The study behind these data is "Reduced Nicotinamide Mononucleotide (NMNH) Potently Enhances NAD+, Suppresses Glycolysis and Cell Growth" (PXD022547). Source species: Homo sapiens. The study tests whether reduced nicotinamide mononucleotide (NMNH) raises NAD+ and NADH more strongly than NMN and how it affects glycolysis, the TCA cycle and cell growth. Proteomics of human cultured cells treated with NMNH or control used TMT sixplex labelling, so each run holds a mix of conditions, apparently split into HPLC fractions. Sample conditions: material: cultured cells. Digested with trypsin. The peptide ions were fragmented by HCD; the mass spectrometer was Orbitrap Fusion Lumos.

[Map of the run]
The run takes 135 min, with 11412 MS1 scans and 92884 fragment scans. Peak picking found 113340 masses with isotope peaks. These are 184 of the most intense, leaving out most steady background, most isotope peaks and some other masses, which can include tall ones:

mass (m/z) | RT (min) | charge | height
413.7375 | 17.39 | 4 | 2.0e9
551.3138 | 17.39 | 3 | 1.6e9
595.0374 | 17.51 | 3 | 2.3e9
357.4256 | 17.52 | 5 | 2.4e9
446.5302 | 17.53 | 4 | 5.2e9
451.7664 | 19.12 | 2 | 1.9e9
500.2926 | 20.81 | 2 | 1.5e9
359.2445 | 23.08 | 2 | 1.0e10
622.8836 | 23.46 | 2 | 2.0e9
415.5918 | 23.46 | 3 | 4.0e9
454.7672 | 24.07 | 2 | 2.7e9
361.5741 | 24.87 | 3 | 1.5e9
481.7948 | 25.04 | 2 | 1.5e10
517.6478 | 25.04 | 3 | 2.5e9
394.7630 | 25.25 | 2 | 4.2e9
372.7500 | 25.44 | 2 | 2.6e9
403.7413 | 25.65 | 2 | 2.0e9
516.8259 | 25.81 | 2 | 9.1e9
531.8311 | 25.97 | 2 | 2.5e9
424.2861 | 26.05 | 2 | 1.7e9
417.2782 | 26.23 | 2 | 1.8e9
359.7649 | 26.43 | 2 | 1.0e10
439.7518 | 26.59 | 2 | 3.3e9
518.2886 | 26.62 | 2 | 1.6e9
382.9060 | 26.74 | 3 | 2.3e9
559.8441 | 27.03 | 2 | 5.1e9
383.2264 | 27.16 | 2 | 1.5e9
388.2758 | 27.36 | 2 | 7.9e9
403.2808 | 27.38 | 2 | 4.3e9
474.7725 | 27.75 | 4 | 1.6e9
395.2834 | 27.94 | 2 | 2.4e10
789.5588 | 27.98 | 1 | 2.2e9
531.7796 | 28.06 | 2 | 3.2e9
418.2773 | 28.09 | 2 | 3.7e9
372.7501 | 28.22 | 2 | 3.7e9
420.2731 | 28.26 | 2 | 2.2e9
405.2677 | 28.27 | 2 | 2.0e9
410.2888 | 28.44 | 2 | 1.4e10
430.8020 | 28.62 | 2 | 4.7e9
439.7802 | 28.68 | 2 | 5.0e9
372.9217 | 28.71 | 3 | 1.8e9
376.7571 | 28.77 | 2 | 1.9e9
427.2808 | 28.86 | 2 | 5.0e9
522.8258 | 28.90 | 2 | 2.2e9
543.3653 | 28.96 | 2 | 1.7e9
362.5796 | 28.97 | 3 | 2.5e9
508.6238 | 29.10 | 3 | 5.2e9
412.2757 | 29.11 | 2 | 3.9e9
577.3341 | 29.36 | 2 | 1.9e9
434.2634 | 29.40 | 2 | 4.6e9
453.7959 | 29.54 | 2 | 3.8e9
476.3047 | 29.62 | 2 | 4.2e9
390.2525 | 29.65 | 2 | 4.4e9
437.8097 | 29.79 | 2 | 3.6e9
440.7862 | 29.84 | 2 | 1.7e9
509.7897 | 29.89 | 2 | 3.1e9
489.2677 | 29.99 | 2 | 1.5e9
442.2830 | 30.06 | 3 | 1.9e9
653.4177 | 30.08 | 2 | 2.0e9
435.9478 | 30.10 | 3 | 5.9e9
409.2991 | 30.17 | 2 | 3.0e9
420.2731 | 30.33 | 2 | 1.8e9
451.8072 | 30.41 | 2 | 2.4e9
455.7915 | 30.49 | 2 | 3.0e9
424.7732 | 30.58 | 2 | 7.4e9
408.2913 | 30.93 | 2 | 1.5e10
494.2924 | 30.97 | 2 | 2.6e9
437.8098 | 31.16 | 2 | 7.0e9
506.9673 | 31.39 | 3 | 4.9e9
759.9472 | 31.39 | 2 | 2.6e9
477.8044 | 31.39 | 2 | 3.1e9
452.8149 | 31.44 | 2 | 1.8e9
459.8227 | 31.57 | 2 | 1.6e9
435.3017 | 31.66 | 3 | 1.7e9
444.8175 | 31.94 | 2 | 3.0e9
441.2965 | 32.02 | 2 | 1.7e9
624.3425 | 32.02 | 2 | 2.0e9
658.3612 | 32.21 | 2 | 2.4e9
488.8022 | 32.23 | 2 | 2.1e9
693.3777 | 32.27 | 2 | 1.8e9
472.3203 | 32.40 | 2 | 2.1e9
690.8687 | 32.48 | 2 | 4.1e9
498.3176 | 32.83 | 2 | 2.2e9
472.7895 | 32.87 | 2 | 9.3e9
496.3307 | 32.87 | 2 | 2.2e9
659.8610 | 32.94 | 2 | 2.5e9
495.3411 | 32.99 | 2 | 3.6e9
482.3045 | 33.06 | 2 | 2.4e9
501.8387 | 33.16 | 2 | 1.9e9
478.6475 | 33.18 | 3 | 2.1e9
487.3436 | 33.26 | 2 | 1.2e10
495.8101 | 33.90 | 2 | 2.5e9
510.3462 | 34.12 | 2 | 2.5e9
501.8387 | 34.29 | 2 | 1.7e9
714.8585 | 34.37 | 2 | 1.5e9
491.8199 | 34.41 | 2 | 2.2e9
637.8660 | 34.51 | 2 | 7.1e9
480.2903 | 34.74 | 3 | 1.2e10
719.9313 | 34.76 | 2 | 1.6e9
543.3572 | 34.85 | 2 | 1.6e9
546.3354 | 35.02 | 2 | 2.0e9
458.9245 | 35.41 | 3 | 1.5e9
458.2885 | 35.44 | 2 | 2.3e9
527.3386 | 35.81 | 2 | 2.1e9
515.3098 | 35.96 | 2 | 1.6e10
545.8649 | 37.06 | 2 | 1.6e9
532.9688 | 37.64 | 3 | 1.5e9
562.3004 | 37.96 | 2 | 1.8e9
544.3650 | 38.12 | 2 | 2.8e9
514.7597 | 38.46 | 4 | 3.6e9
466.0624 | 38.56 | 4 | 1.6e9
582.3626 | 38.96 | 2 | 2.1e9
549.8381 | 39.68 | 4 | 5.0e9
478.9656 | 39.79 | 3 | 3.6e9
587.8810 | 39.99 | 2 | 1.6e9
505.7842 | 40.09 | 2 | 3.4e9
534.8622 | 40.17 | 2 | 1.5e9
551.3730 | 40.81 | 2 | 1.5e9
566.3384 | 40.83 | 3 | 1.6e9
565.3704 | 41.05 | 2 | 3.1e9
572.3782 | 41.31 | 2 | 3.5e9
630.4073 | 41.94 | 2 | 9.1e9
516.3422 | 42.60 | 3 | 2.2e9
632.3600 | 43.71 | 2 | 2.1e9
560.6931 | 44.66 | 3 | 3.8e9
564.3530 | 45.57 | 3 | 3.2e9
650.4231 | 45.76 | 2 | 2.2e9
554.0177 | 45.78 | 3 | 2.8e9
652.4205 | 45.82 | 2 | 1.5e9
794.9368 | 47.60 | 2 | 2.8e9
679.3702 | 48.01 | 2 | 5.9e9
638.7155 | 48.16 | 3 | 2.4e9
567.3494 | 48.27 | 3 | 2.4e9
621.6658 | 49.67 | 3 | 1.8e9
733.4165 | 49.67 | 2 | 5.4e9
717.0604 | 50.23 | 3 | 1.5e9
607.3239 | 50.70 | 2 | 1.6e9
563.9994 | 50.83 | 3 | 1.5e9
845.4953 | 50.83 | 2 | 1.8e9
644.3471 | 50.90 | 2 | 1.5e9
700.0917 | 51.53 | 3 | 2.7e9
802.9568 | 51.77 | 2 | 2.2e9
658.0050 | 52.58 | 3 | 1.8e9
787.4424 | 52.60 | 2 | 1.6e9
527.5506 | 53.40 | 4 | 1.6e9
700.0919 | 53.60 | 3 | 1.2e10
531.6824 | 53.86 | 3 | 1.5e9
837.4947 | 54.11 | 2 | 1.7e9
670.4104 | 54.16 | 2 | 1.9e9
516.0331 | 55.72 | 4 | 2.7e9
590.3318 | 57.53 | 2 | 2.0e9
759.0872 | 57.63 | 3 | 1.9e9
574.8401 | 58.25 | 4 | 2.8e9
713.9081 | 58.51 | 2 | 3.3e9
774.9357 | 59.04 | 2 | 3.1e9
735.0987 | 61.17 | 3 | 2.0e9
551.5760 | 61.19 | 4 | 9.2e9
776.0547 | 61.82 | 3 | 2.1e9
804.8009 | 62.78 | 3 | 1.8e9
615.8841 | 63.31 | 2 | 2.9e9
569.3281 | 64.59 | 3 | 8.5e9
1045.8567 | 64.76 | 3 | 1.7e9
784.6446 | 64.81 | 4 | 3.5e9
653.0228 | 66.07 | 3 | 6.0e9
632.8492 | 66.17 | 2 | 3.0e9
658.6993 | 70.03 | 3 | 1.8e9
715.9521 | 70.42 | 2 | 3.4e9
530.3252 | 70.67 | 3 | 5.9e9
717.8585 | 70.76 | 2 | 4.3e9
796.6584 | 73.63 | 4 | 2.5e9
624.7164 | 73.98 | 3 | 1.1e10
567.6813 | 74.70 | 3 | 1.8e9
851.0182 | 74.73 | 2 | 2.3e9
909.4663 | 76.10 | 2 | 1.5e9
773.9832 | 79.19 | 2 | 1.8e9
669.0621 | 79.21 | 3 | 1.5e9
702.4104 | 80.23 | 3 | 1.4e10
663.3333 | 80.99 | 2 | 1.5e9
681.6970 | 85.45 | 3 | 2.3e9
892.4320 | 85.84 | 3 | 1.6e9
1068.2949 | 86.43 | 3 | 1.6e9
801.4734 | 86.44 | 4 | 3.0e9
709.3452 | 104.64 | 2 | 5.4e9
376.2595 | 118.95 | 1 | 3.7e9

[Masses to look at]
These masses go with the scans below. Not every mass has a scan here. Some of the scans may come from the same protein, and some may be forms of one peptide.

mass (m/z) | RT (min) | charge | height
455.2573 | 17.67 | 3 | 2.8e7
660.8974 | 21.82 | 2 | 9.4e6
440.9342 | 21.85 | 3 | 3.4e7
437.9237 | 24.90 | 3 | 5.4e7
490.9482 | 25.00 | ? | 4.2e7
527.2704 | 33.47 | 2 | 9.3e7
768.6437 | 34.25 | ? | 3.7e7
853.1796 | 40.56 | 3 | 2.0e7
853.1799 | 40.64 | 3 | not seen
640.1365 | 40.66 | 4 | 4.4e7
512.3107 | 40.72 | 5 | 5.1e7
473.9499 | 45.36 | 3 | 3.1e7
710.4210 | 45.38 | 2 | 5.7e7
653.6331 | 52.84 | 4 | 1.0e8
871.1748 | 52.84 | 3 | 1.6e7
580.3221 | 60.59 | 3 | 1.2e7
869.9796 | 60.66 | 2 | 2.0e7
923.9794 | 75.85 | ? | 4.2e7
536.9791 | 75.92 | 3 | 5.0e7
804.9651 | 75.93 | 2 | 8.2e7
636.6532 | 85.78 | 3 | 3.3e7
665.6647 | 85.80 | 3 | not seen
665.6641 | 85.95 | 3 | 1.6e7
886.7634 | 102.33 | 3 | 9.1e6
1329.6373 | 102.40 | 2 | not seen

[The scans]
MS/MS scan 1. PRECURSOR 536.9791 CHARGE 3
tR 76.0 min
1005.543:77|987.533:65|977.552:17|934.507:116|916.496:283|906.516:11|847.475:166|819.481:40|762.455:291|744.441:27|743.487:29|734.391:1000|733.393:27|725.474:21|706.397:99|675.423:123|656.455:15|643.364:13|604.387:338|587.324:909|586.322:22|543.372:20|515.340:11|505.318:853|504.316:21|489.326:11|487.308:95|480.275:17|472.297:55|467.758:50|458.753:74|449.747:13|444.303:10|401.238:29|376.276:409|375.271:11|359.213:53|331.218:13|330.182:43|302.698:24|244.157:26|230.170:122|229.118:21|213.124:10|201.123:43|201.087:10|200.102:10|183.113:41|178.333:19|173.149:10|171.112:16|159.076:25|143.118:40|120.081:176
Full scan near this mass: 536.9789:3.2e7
ID: (+229.16)-ELDFISAVEK(+229.16)
Posterior probability: 0.99
Source protein: Serpin B6 (SERPINB6, P35237)
Peak assignments:
imm(F) 120.081
int(AV-CO) 143.118
int(SA) 159.076
int(AV) 171.112
int(IS-H2O) 183.113
int(IS) 201.123
int(LD) 229.118
intact tag 230.170
y2-H2O^2 244.157
y3^2 302.698
a1 331.218
b1 359.213
y1 376.276
a2 444.303
b2 472.297
y2-H2O 487.308
y2 505.318
b3 587.324
y3 604.387
y4 675.423
a4 706.397
b4 734.391
y5-H2O 744.441
y5 762.455
a5 819.481
b5 847.475
a6 906.516
b6-H2O 916.496
b6 934.507
a7 977.552
b7-H2O 987.533
b7 1005.543

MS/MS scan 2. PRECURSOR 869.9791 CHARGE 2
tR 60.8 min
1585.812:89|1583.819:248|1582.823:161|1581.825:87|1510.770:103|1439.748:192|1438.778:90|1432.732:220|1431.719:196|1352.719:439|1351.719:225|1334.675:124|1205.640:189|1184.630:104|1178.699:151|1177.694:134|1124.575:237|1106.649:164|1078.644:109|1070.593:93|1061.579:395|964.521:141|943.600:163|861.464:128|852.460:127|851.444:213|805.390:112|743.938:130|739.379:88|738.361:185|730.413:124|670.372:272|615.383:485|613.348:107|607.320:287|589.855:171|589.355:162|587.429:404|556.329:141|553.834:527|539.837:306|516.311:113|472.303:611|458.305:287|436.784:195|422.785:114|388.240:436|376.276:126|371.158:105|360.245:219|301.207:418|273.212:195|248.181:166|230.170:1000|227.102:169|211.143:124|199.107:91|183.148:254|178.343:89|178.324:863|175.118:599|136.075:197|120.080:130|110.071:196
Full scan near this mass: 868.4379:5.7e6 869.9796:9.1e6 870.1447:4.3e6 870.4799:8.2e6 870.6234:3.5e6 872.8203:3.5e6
ID: (+229.16)-ASPAGGPLEDVVIER
Posterior probability: 0.99
Source protein: Peptidyl-prolyl cis-trans isomerase FKBP10 (FKBP10, Q96AY3)
Peak assignments:
y1 175.118
intact tag 230.170
a1 273.212
b1 301.207
a2 360.245
b2 388.240
y4 516.311
b4 556.329
b5 613.348
y5 615.383
b6 670.372
y6 730.413
parent-NH3^2 861.464
b10 1124.575
b11-H2O 1205.640
y13 1351.719

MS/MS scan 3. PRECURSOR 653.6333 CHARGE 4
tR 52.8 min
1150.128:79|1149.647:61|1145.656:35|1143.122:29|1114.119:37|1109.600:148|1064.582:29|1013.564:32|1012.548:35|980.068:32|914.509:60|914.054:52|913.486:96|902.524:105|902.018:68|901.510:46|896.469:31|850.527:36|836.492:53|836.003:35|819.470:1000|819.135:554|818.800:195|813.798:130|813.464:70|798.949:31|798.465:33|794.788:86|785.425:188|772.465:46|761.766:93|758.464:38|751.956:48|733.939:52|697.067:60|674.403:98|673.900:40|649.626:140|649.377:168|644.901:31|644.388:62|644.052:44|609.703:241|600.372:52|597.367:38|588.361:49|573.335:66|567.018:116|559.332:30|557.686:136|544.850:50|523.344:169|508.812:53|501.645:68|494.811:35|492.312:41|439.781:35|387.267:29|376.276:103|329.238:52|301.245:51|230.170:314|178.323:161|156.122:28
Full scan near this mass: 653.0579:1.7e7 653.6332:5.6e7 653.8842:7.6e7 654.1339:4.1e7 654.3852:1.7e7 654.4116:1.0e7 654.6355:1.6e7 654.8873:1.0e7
ID: (+229.16)-VSK(+229.16)NEEK(+229.16)PVQMMFK(+229.16)
Posterior probability: 0.99
Source protein: Serpin B6 (SERPINB6, P35237)
Peak assignments:
intact tag 230.170
a1 301.245
b1 329.238
y1 376.276
b3^2 387.267
b7^3 501.645
b5^2 508.812
y2 523.344
b9^3 567.018
b6^2 573.335
b10^3 609.703
parent-NH3^4 649.377
parent-NH3^4 M+1 649.626
b12^3 697.067
y8^2 733.939
b7^2 751.956
y13^3 761.766
y4 785.425
y9^2 798.465
y5-NH3 896.469
y5 913.486
b10^2 914.054
y6 1012.548
y7 1109.600
b6 1145.656

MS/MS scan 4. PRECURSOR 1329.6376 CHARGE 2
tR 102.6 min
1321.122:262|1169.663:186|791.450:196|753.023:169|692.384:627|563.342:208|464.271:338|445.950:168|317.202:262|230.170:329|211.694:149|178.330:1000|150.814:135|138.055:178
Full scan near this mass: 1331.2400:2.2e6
ID: (+229.16)-SFVEVNEEGTEAAAATAAIMMMR
Posterior probability: 0.60
Source protein: Serpin B6 (SERPINB6, P35237), if the peptide is right
Peak assignments:
intact tag 230.170
b1 317.202
b2 464.271
b3 563.342
b4 692.384
b5 791.450
parent-NH3^2 1321.122

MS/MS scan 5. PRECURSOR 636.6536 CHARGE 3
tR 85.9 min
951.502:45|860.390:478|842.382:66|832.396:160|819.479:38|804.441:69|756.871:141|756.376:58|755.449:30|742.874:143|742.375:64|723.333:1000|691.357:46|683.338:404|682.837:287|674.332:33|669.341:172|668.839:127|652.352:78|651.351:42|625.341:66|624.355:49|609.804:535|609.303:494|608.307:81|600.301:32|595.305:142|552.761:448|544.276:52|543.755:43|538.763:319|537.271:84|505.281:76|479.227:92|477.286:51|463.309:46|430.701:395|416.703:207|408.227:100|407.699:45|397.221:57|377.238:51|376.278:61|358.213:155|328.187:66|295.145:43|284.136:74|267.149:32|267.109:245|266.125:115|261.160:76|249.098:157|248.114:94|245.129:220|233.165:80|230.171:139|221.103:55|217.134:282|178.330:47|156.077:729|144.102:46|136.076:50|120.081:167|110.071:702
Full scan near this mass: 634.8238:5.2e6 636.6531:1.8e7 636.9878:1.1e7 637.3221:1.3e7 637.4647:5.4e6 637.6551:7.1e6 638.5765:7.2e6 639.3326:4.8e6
ID: (+229.16)-FC(+57.02)ADHPFLFFIQH
Posterior probability: 0.99
Source protein: Serpin B6 (SERPINB6, P35237)
Peak assignments:
imm(H) 110.071
imm(F) 120.081
y1 156.077
int(PF-CO) 217.134
intact tag 230.171
int(FL-CO) 233.165
int(PF) 245.129
int(FL) 261.160
y2-H2O 266.125
y2-NH3 267.109
int(FF-CO) 267.149
y2 284.136
int(FF) 295.145
int(PFL) 358.213
b1 377.238
y3 397.221
int(FLF) 408.227
b5^2 430.701
b6^2 479.227
int(PFLF) 505.281
b2 537.271
b7-H2O^2 543.755
b7^2 552.761
b8-H2O^2 600.301
b3 608.307
b8^2 609.303
b8^2 M+1 609.804
int(PFLFF) 652.352
y5-NH3 674.332
b9^2 682.837
b9^2 M+1 683.338
y5 691.357
b4 723.333
b10^2 756.376
y6 804.441
a5 832.396
b5-H2O 842.382
b5 860.390
y7 951.502

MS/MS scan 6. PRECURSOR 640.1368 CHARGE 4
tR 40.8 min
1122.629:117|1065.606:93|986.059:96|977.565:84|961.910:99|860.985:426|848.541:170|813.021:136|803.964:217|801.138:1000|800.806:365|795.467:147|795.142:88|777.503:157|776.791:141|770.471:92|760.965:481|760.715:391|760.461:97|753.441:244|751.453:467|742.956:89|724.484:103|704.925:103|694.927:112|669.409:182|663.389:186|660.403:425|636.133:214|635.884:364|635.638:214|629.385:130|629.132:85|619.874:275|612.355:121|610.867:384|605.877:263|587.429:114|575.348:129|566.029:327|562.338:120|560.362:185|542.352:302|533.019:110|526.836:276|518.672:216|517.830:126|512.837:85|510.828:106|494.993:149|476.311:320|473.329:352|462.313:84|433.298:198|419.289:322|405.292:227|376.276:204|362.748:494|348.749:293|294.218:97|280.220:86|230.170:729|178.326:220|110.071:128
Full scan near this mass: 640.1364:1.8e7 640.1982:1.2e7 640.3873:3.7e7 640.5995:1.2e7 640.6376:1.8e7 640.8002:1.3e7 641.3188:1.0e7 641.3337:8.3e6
ID: (+229.16)-K(+229.16)HINTWVAEK(+229.16)TEGK(+229.16)
Posterior probability: 0.99
Source protein: Serpin B6 (SERPINB6, P35237)
Peak assignments:
imm(H) 110.071
intact tag 230.170
b1^2 294.218
b2^2 362.748
y1 376.276
b3^2 419.289
y2 433.298
b4^2 476.311
y5^2 510.828
b5-H2O^2 517.830
b5^2 526.836
y3 562.338
y6^2 575.348
b1 587.429
y7^2 610.867
b6^2 619.874
parent-H2O^4 635.638
parent-NH3^4 635.884
parent-NH3^4 M+1 636.133
y8^2 660.403
y4 663.389
b7^2 669.409
b8^2 704.925
b2 724.484
y9^2 753.441
y10^2 803.964
y11^2 860.985
y13^2 986.059

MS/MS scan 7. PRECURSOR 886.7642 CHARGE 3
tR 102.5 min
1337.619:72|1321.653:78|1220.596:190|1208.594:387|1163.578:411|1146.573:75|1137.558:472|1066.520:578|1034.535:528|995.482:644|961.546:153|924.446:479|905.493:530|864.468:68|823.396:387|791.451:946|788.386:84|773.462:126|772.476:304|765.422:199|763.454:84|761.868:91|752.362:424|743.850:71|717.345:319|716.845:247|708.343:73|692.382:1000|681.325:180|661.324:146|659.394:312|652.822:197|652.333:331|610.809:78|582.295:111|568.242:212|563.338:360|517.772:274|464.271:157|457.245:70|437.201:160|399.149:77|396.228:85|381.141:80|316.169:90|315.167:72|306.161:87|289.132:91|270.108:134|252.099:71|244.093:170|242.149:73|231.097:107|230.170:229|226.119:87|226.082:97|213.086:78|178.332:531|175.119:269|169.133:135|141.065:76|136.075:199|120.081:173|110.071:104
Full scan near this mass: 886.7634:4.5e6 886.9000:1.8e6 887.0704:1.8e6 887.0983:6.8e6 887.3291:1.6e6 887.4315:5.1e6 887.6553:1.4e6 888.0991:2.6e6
ID: (+229.16)-SFVEVNEEGTEAAAATAAIMMMR
Posterior probability: 0.99
Source protein: Serpin B6 (SERPINB6, P35237)
Peak assignments:
imm(F) 120.081
y1 175.119
int(TE-H2O) 213.086
int(NE-H2O) 226.082
intact tag 230.170
int(TE) 231.097
int(NE) 244.093
y2-NH3 289.132
y2 306.161
int(AAAT) 315.167
int(AIM) 316.169
y3 437.201
b2 464.271
b3 563.338
y4 568.242
y5 681.325
b4 692.382
y6 752.362
a5 763.454
b5 791.451
y7 823.396
b6 905.493
y8 924.446
y9 995.482
b7 1034.535
y10 1066.520
y11 1137.558
b8 1163.578
y12 1208.594
b9 1220.596
b10 1321.653

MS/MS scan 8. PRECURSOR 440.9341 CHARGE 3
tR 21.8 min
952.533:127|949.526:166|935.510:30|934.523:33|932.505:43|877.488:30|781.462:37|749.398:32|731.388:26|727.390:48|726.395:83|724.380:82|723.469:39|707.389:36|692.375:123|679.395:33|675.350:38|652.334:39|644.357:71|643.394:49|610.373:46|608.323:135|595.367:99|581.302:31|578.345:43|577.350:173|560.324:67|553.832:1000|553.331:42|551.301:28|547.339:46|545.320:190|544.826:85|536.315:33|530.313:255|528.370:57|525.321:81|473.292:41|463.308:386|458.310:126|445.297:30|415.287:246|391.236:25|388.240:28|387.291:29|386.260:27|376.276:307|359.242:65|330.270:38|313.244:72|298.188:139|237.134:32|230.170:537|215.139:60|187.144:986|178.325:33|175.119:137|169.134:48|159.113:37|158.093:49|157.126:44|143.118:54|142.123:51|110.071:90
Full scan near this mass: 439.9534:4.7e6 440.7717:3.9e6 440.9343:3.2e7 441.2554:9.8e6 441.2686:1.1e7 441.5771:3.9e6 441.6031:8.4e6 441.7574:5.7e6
ID: TLGK(+229.16)DNSK(+229.16)
Posterior probability: 0.99
Source protein: Serpin B6 (SERPINB6, P35237)
Peak assignments:
a2 187.144
b2 215.139
intact tag 230.170
y1 376.276
int(GK(+229.16)-CO) 387.291
int(GK(+229.16)) 415.287
y2-H2O 445.297
y2 463.308
int(K(+229.16)D) 473.292
y5^2 525.321
int(LGK(+229.16)) 528.370
int(GK(+229.16)D) 530.313
y6-H2O^2 544.826
y6-NH3^2 545.320
y6^2 553.832
y3-NH3 560.324
y3 577.350
y7^2 610.373
int(LGK(+229.16)D) 643.394
int(GK(+229.16)DN) 644.357
y4-NH3 675.350
y4 692.375

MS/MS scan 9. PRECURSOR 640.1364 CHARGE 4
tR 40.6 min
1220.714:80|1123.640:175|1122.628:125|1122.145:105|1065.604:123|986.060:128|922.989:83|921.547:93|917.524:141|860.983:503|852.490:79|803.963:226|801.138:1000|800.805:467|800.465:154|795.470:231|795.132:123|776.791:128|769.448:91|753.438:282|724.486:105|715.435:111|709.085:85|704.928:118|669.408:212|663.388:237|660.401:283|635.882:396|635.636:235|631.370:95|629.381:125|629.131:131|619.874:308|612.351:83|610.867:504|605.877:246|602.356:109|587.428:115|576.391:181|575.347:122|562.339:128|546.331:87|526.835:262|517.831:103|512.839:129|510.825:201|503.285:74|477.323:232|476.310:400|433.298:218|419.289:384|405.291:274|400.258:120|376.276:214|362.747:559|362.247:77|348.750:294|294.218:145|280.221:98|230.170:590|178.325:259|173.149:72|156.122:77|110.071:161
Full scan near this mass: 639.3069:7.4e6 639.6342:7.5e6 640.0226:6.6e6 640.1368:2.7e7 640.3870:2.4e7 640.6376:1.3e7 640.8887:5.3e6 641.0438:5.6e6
Same precursor as scan 6 and at about the same time. Recurring here: scan 6's y5^2, y6^2, y7^2, y8^2, y9^2, y10^2, y11^2 and y13^2.
ID: (+229.16)-K(+229.16)HINTWVAEK(+229.16)TEGK(+229.16)
Posterior probability: 0.99
Source protein: Serpin B6 (SERPINB6, P35237)
Peak assignments:
imm(H) 110.071
intact tag 230.170
b1^2 294.218
b2^2 362.747
y1 376.276
b3^2 419.289
y2 433.298
b4^2 476.310
y5^2 510.825
b5-H2O^2 517.831
b5^2 526.835
y3 562.339
y6^2 575.347
b1 587.428
y7-NH3^2 602.356
y7^2 610.867
b6^2 619.874
parent-H2O^4 635.636
parent-NH3^4 635.882
y8^2 660.401
y4 663.388
b7^2 669.408
b8^2 704.928
b12^3 709.085
b2 724.486
y9^2 753.438
b9^2 769.448
y10^2 803.963
y11^2 860.983
y12^2 917.524
y13^2 986.060

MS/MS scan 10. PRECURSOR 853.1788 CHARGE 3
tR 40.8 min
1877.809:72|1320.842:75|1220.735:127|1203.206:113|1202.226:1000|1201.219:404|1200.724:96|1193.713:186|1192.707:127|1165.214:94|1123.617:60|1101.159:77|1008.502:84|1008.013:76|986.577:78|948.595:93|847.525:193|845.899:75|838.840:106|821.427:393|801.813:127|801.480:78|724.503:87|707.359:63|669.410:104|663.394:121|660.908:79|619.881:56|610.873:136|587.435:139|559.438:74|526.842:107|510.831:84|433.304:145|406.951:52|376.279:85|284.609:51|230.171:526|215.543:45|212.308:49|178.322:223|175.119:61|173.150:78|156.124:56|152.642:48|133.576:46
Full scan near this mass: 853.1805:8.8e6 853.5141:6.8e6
The same neutral mass as scan 9, at another charge and at about the same time. Recurring here: that scan's b5^2, b6^2, b7^2, y1, y2, y4, y5^2 and y7^2.
ID: (+229.16)-K(+229.16)HINTWVAEK(+229.16)TEGK(+229.16)
Posterior probability: 0.99
Source protein: Serpin B6 (SERPINB6, P35237)
Peak assignments:
intact tag 230.171
y1 376.279
y2 433.304
y5^2 510.831
b5^2 526.842
a1 559.438
b1 587.435
y7^2 610.873
b6^2 619.881
b7-NH3^2 660.908
y4 663.394
b7^2 669.410
b2 724.503
y7 1220.735

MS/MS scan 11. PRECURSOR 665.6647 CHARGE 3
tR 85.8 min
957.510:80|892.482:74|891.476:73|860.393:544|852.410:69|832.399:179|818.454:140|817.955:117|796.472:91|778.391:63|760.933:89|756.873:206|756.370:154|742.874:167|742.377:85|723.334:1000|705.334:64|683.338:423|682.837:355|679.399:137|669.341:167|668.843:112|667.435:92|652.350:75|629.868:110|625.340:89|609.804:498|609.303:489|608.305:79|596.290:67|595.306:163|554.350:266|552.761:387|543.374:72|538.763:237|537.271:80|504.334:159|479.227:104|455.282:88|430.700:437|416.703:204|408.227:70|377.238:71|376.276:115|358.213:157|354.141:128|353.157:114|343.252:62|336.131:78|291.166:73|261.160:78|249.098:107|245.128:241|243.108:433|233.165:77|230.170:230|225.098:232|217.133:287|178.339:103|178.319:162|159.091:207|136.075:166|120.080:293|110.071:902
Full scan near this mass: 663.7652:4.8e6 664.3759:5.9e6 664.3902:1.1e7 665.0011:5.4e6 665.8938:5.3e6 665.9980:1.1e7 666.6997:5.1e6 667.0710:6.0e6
Compared with scan 5, the neutral mass is about 87.03 Da heavier. Recurring here: that scan's b4, b5, b5^2, b6^2, b7^2, b8^2, b9^2 and b10^2. Shifted by that mass: that scan's y1 to 243.108 (y2 here), y5 to 778.391 (y6 here), y6 to 891.476 (y7 here).
ID: (+229.16)-FC(+57.02)ADHPFLFFIQHS
Posterior probability: 0.99
Source protein: Serpin B6 (SERPINB6, P35237)
Peak assignments:
imm(H) 110.071
imm(F) 120.080
int(PF-CO) 217.133
y2-H2O 225.098
intact tag 230.170
int(FL-CO) 233.165
y2 243.108
int(PF) 245.128
int(FL) 261.160
y3-H2O 353.157
y3-NH3 354.141
int(PFL) 358.213
b1 377.238
int(FLF) 408.227
b5^2 430.700
b6^2 479.227
b2 537.271
b7^2 552.761
b3 608.305
b8^2 609.303
b8^2 M+1 609.804
int(PFLFF) 652.350
b9^2 682.837
b9^2 M+1 683.338
b4 723.334
b10^2 756.370
b10^2 M+1 756.873
y6 778.391
a5 832.399
b5 860.393
y7 891.476
y7 M+1 892.482

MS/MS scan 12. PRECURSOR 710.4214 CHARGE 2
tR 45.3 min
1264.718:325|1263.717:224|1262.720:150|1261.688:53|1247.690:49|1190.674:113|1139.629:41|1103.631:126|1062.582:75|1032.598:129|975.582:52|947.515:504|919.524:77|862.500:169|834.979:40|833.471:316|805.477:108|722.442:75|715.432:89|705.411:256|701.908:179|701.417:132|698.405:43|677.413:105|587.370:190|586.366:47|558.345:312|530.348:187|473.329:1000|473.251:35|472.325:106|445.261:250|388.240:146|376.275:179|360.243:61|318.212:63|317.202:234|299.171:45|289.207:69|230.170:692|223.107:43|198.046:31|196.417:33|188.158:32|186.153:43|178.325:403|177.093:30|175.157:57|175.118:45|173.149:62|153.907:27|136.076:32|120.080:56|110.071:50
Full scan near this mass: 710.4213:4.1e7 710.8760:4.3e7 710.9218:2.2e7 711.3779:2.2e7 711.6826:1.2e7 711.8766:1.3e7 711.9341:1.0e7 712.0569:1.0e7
ID: (+229.16)-SAGLFQNPK(+229.16)
Posterior probability: 0.99
Source protein: Copper chaperone for superoxide dismutase (CCS, O14618)
Peak assignments:
imm(F) 120.080
intact tag 230.170
a1 289.207
b1 317.202
a2 360.243
y1 376.275
b2 388.240
b3 445.261
y2 473.329
a4 530.348
b4 558.345
y3 587.370
a5 677.413
y4-NH3 698.405
parent-H2O^2 701.417
parent-NH3^2 701.908
b5 705.411
y4 715.432
a6 805.477
b6 833.471
y5 862.500
a7 919.524
b7 947.515
y6 975.582
y7 1032.598
y8 1103.631

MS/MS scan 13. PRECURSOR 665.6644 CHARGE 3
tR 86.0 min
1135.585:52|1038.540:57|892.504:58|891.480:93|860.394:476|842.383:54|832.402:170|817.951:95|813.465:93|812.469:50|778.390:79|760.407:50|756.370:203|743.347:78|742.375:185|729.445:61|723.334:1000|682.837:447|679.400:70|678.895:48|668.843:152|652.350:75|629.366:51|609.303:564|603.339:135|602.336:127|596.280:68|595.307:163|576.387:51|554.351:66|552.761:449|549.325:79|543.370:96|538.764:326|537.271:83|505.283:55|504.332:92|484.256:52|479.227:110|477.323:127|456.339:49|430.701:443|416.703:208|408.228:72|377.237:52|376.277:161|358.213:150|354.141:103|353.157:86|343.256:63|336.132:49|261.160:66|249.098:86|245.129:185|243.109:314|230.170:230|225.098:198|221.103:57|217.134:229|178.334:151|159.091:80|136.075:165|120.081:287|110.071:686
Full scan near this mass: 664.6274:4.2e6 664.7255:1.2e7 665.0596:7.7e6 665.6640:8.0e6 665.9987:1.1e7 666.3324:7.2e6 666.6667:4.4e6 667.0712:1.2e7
The same precursor as scan 11 and at about the same time. The peaks in common include scan 11's b6^2, b7^2, b8^2, b9^2, b10^2, y2, y6 and y7.
ID: (+229.16)-FC(+57.02)ADHPFLFFIQHS
Posterior probability: 0.99
Source protein: Serpin B6 (SERPINB6, P35237)
Peak assignments:
imm(H) 110.071
imm(F) 120.081
int(PF-CO) 217.134
y2-H2O 225.098
intact tag 230.170
y2 243.109
int(PF) 245.129
int(FL) 261.160
y3-H2O 353.157
y3-NH3 354.141
int(PFL) 358.213
b1 377.237
int(FLF) 408.228
b5^2 430.701
b6^2 479.227
y4 484.256
int(PFLF) 505.283
b2 537.271
b7^2 552.761
b8^2 609.303
int(PFLFF) 652.350
b9^2 682.837
b4 723.334
b10^2 756.370
y6 778.390
a5 832.402
b5-H2O 842.383
b5 860.394
y7 891.480
y8 1038.540
y9 1135.585

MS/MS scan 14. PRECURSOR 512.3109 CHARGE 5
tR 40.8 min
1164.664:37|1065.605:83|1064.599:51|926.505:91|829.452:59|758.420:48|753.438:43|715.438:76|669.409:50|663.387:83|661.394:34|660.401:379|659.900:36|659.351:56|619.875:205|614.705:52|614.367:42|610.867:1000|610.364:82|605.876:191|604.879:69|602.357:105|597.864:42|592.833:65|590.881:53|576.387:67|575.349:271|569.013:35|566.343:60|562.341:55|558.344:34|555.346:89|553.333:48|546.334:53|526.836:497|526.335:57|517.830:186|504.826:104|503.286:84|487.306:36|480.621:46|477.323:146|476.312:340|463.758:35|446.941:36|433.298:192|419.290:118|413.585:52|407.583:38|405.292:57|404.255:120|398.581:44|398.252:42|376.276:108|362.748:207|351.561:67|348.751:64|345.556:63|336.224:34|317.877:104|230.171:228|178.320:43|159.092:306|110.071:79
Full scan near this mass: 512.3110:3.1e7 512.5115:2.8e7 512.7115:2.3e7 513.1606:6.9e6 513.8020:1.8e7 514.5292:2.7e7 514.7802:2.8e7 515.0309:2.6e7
The same neutral mass as scan 6, at another charge and at about the same time. The peaks in common include that scan's y1, y2, y3, y4, y6^2, y7^2, y8^2 and y9^2.
ID: (+229.16)-K(+229.16)HINTWVAEK(+229.16)TEGK(+229.16)
Posterior probability: 0.99
Source protein: Serpin B6 (SERPINB6, P35237)
Peak assignments:
imm(H) 110.071
imm(W) 159.092
intact tag 230.171
b4^3 317.877
b5^3 351.561
b2^2 362.748
y1 376.276
y7^3 407.583
b6^3 413.585
b3^2 419.290
y2 433.298
b4^2 476.312
int(EK(+229.16)) 487.306
b5-H2O^2 517.830
b5^2 526.836
int(AEK(+229.16)) 558.344
y3 562.341
y6-H2O^2 566.343
y6^2 575.349
y7-NH3^2 602.357
y7^2 610.867
b6^2 619.875
y8^2 660.401
y4 663.387
b7^2 669.409
y9^2 753.438

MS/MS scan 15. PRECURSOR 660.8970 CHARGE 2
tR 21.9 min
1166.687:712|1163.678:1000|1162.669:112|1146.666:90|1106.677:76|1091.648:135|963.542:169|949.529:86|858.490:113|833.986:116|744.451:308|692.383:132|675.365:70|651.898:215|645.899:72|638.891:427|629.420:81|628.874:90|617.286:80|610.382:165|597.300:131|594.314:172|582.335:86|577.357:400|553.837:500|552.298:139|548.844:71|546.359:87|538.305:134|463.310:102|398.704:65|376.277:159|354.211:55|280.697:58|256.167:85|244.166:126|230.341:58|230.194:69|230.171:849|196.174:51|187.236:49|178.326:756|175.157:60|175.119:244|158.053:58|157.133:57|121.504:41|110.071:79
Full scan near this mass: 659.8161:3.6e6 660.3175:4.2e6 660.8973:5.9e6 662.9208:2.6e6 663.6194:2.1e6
The same neutral mass as scan 8, at another charge and at about the same time. Shared peaks include scan 8's y1, y2, y3, y4, y6^2 and y7^2.
ID: TLGK(+229.16)DNSK(+229.16)
Posterior probability: 0.99
Source protein: Serpin B6 (SERPINB6, P35237)
Peak assignments:
intact tag 230.171
a3 244.166
y1 376.277
y2 463.310
y6^2 553.837
y3 577.357
y7^2 610.382
b4 629.420
parent-H2O^2 651.898
y4-NH3 675.365
y4 692.383
b5 744.451
b6 858.490
y6 1106.677

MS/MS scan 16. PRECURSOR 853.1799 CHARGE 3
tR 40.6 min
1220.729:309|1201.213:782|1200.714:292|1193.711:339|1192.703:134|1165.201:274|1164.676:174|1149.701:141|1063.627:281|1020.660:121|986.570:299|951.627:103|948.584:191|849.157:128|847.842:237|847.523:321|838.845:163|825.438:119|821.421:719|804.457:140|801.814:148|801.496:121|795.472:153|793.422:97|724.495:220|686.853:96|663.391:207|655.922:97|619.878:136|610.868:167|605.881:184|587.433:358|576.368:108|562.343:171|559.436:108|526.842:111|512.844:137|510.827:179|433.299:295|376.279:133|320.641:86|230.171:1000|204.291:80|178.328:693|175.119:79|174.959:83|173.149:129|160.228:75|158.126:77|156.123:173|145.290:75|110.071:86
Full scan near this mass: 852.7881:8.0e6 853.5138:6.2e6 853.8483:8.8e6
The same neutral mass as scan 6, at another charge and at about the same time. Recurring here: scan 6's b5^2, b6^2, y1, y2, y3, y4, y5^2 and y7^2.
ID: (+229.16)-K(+229.16)HINTWVAEK(+229.16)TEGK(+229.16)
Posterior probability: 0.99
Source protein: Serpin B6 (SERPINB6, P35237)
Peak assignments:
imm(H) 110.071
intact tag 230.171
y1 376.279
y2 433.299
y5^2 510.827
b5^2 526.842
a1 559.436
y3 562.343
b1 587.433
y7^2 610.868
b6^2 619.878
y4 663.391
b2 724.495
parent-NH3^3 847.523
b4 951.627
y5 1020.660
y6 1149.701
y7 1220.729

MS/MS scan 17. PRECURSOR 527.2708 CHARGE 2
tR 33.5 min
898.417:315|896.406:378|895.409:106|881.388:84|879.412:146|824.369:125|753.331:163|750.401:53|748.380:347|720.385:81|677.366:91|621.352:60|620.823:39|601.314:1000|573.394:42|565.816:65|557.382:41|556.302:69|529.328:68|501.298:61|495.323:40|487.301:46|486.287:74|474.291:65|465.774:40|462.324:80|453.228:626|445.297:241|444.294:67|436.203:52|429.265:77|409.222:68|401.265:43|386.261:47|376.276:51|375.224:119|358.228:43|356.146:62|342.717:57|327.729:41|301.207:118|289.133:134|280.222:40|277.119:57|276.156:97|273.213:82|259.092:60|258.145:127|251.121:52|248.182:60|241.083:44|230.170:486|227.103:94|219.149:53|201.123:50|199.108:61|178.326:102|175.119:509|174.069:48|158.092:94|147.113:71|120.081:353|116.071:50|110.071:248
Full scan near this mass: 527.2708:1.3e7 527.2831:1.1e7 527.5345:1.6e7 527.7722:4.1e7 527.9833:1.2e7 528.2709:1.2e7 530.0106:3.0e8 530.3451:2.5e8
ID: (+229.16)-AGAGDFMR
Posterior probability: 0.99
Source protein: Peptidyl-prolyl cis-trans isomerase FKBP10 (FKBP10, Q96AY3)
Peak assignments:
imm(F) 120.081
y1-NH3 158.092
y1 175.119
intact tag 230.170
a1 273.213
y2-NH3 289.133
b1 301.207
b2 358.228
b3 429.265
y3-NH3 436.203
y3 453.228
b4 486.287
b5 601.314
a6 720.385
b6 748.380
y7 753.331

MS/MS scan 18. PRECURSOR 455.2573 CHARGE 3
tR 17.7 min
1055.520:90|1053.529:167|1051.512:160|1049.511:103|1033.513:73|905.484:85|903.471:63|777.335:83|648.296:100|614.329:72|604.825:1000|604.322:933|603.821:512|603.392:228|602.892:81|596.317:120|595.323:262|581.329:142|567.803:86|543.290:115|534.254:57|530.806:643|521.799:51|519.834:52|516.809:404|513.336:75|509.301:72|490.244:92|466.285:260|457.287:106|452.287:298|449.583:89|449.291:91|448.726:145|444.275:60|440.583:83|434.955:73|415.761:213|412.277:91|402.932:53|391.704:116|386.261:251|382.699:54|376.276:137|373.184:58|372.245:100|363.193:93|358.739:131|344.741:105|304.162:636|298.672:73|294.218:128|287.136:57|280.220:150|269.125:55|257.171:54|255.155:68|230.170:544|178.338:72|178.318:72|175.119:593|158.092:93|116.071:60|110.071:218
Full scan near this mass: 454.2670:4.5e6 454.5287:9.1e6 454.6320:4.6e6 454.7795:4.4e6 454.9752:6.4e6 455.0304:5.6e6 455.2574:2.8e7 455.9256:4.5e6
ID: (+229.16)-K(+229.16)ENTEER
Posterior probability: 0.99
Source protein: Serpin B6 (SERPINB6, P35237)
Peak assignments:
y1-NH3 158.092
y1 175.119
intact tag 230.170
y2-NH3 287.136
b1^2 294.218
y2 304.162
b2^2 358.739
b3^2 415.761
parent-NH3^3 449.583
b4^2 466.285
b5-H2O^2 521.799
b5^2 530.806
y4 534.254
b6^2 595.323
y5 648.296
y6 777.335

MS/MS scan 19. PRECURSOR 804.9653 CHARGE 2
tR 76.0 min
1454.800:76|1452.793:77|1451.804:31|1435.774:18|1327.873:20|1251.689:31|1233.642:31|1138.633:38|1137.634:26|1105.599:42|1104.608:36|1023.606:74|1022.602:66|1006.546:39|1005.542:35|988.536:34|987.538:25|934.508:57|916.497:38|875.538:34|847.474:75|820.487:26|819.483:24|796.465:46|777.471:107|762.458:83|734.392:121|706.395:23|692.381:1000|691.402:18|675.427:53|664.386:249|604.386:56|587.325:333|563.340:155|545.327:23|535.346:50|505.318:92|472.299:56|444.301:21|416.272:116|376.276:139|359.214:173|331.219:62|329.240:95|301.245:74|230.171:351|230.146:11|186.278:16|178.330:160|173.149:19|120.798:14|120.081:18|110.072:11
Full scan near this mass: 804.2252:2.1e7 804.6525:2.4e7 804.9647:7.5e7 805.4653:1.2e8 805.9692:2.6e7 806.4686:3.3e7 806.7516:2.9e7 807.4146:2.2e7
The same neutral mass as scan 1, at another charge and at about the same time. The peaks in common include scan 1's b5, b6, b7, y1, y2, y3, y4 and y5.
ID: (+229.16)-ELDFISAVEK(+229.16)
Posterior probability: 0.99
Source protein: Serpin B6 (SERPINB6, P35237)
Peak assignments:
imm(F) 120.081
intact tag 230.171
a1 331.219
b1 359.214
y1 376.276
a2 444.301
b2 472.299
y2 505.318
b3 587.325
y3 604.386
y4 675.427
a4 706.395
b4 734.392
y5 762.458
parent-NH3^2 796.465
a5 819.483
b5 847.474
y6 875.538
b6-H2O 916.497
b6 934.508
b7-H2O 987.538
b7 1005.542
b7 M+1 1006.546
y7 1022.602
y7 M+1 1023.606
b8 1104.608
y8 1137.634
b9 1233.642

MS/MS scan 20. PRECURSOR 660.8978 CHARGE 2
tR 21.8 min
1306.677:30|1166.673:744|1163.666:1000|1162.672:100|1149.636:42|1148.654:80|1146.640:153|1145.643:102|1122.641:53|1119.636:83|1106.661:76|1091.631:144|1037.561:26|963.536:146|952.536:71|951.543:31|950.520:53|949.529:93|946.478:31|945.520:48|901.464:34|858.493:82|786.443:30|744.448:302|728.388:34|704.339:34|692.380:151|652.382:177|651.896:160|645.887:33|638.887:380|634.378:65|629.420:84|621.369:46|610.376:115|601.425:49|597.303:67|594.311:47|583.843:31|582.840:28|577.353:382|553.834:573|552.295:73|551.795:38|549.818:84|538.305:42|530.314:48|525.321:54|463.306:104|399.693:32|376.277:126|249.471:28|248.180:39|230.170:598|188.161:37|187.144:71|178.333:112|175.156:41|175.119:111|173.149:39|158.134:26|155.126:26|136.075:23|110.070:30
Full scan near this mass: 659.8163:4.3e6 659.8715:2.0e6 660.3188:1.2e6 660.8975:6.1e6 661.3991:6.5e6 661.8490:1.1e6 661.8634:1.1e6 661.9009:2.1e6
The same neutral mass as scan 8, in a different charge state and at about the same time. Shared peaks include scan 8's y1, y2, y3, y4, y5^2, y6^2 and y7^2.
ID: TLGK(+229.16)DNSK(+229.16)
Posterior probability: 0.99
Source protein: Serpin B6 (SERPINB6, P35237)
Peak assignments:
a2 187.144
intact tag 230.170
y1 376.277
y2 463.306
y5^2 525.321
int(GK(+229.16)D) 530.314
y6^2 553.834
y3 577.353
a4 601.425
y7^2 610.376
b4 629.420
parent-H2O^2 651.896
parent-NH3^2 652.382
y4 692.380
b5 744.448
b6 858.493
b7 945.520
y6 1106.661

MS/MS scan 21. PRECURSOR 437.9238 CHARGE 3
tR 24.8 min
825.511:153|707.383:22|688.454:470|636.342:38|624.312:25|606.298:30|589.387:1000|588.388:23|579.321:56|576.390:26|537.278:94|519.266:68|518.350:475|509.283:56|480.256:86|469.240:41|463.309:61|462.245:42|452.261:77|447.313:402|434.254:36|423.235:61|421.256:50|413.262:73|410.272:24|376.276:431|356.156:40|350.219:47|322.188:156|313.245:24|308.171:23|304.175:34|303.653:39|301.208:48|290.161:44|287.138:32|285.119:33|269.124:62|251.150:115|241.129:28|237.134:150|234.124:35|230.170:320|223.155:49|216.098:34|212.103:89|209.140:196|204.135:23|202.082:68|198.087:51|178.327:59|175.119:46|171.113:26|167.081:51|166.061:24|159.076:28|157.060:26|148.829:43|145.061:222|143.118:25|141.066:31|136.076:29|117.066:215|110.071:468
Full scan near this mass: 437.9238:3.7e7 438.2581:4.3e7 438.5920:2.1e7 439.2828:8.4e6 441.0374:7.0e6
ID: SGGTALHVAAAK(+229.16)
Posterior probability: 0.99
Source protein: Protein phosphatase 1 regulatory subunit 12A (PPP1R12A, O14974)
Peak assignments:
imm(H) 110.071
a2 117.066
int(GT-H2O) 141.066
int(VA-CO) 143.118
b2 145.061
int(GT) 159.076
int(VA) 171.113
int(GGT-H2O) 198.087
b3 202.082
int(HV-CO) 209.140
int(GGT) 216.098
int(LH-CO) 223.155
intact tag 230.170
int(HV) 237.134
int(LH) 251.150
b4-H2O 285.119
b7-H2O^2 303.653
int(HVA) 308.171
int(ALH) 322.188
int(LHV) 350.219
b5-H2O 356.156
y1 376.276
y6^2 413.262
int(ALHV) 421.256
int(TALH) 423.235
y2 447.313
b6-H2O 469.240
y3 518.350
y4 589.387
b7-H2O 606.298
b7 624.312
y5 688.454
y6 825.511

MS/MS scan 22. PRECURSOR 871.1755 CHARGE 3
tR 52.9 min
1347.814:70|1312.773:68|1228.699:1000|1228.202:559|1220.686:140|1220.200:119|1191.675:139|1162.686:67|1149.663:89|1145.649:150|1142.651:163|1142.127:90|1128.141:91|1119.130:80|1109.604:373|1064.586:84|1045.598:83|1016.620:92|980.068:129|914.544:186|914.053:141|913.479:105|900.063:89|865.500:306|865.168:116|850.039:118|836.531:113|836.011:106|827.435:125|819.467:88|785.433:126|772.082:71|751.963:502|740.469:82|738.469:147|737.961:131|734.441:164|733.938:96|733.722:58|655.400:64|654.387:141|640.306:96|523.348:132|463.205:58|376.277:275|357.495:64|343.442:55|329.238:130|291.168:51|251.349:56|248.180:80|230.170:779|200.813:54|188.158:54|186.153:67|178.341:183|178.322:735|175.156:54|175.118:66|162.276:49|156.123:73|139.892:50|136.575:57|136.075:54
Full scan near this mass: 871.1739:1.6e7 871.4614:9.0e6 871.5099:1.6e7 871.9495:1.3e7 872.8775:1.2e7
Same neutral mass as scan 3, in a different charge state and at about the same time. Recurring here: scan 3's b7^2, b10^2, y1, y2, y4, y5, y7 and y8^2.
ID: (+229.16)-VSK(+229.16)NEEK(+229.16)PVQMMFK(+229.16)
Posterior probability: 0.99
Source protein: Serpin B6 (SERPINB6, P35237)
Peak assignments:
intact tag 230.170
b1 329.238
y1 376.277
y2 523.348
y3 654.387
y8^2 733.938
y8^2 M+1 734.441
b7^2 751.963
y4 785.433
parent-H2O^3 865.168
parent-NH3^3 865.500
y5 913.479
b10^2 914.053
b5 1016.620
y7 1109.604
y13^2 1142.127
b6 1145.649

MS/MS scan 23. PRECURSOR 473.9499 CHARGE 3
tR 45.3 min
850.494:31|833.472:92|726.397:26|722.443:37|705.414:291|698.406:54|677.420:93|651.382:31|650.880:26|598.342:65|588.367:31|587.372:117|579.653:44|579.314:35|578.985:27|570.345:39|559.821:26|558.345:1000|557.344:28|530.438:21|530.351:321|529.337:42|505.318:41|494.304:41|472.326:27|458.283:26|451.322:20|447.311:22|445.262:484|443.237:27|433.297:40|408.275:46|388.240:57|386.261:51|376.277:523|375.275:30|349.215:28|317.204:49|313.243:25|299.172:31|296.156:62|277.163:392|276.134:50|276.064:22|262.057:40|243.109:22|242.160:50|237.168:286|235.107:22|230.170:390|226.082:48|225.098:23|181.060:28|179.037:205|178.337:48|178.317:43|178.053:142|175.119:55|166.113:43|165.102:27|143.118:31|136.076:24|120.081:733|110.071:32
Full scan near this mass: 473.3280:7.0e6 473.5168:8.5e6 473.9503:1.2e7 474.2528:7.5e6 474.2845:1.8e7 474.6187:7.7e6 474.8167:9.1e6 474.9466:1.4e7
The same neutral mass as scan 12, at another charge and at about the same time. Shared peaks include scan 12's b1, b2, b3, b4, b5, b6, y1 and y3.
ID: (+229.16)-SAGLFQNPK(+229.16)
Posterior probability: 0.99
Source protein: Copper chaperone for superoxide dismutase (CCS, O14618)
Peak assignments:
imm(F) 120.081
intact tag 230.170
y2^2 237.168
int(QN) 243.109
int(FQ) 276.134
b1 317.204
y1 376.277
b2 388.240
b3 445.262
a4 530.351
b4 558.345
y3-NH3 570.345
y3 587.372
a5 677.420
y4-NH3 698.406
b5 705.414
b6 833.472

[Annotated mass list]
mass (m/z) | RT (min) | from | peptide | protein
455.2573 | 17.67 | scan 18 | (+229.16)-K(+229.16)ENTEER | SERPINB6
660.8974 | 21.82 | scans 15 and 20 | TLGK(+229.16)DNSK(+229.16) | SERPINB6
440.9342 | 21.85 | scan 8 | TLGK(+229.16)DNSK(+229.16) | SERPINB6
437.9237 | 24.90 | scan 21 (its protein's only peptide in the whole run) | SGGTALHVAAAK(+229.16) | PPP1R12A (rests on one peptide)
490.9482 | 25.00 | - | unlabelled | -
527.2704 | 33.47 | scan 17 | (+229.16)-AGAGDFMR | FKBP10
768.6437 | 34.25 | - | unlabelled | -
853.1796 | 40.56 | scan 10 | (+229.16)-K(+229.16)HINTWVAEK(+229.16)TEGK(+229.16) | SERPINB6
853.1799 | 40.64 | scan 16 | (+229.16)-K(+229.16)HINTWVAEK(+229.16)TEGK(+229.16) | SERPINB6
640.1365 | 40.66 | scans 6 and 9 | (+229.16)-K(+229.16)HINTWVAEK(+229.16)TEGK(+229.16) | SERPINB6
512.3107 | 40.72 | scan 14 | (+229.16)-K(+229.16)HINTWVAEK(+229.16)TEGK(+229.16) | SERPINB6
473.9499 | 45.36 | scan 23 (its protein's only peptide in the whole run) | (+229.16)-SAGLFQNPK(+229.16) | CCS (rests on one peptide)
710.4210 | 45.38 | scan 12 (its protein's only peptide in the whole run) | (+229.16)-SAGLFQNPK(+229.16) | CCS (rests on one peptide)
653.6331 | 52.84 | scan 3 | (+229.16)-VSK(+229.16)NEEK(+229.16)PVQMMFK(+229.16) | SERPINB6
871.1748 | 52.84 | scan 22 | (+229.16)-VSK(+229.16)NEEK(+229.16)PVQMMFK(+229.16) | SERPINB6
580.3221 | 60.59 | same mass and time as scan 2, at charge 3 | (+229.16)-ASPAGGPLEDVVIER | FKBP10
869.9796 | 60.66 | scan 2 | (+229.16)-ASPAGGPLEDVVIER | FKBP10
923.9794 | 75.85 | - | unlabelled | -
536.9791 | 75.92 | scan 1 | (+229.16)-ELDFISAVEK(+229.16) | SERPINB6
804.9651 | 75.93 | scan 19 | (+229.16)-ELDFISAVEK(+229.16) | SERPINB6
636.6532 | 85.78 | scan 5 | (+229.16)-FC(+57.02)ADHPFLFFIQH | SERPINB6
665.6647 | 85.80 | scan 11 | (+229.16)-FC(+57.02)ADHPFLFFIQHS | SERPINB6
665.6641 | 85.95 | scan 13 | (+229.16)-FC(+57.02)ADHPFLFFIQHS | SERPINB6
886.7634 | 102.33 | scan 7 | (+229.16)-SFVEVNEEGTEAAAATAAIMMMR | SERPINB6
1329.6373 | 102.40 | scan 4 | (+229.16)-SFVEVNEEGTEAAAATAAIMMMR (uncertain) | SERPINB6, if the peptide is right

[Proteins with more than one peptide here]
- Scans 1, 3, 5, 6, 7, 8, 9, 10, 11, 13, 14, 15, 16, 18, 19, 20 and 22: 8 peptides of Serpin B6 (SERPINB6, P35237). These scans cover residues 18-25, 120-129, 132-145, 179-185, 189-202, 319-341 and 349-362 of its 376 residues. Scan 4 may belong here too.
- Scans 2 and 17: 2 peptides of Peptidyl-prolyl cis-trans isomerase FKBP10 (FKBP10, Q96AY3). These scans cover residues 34-48 and 283-290 of its 582 residues.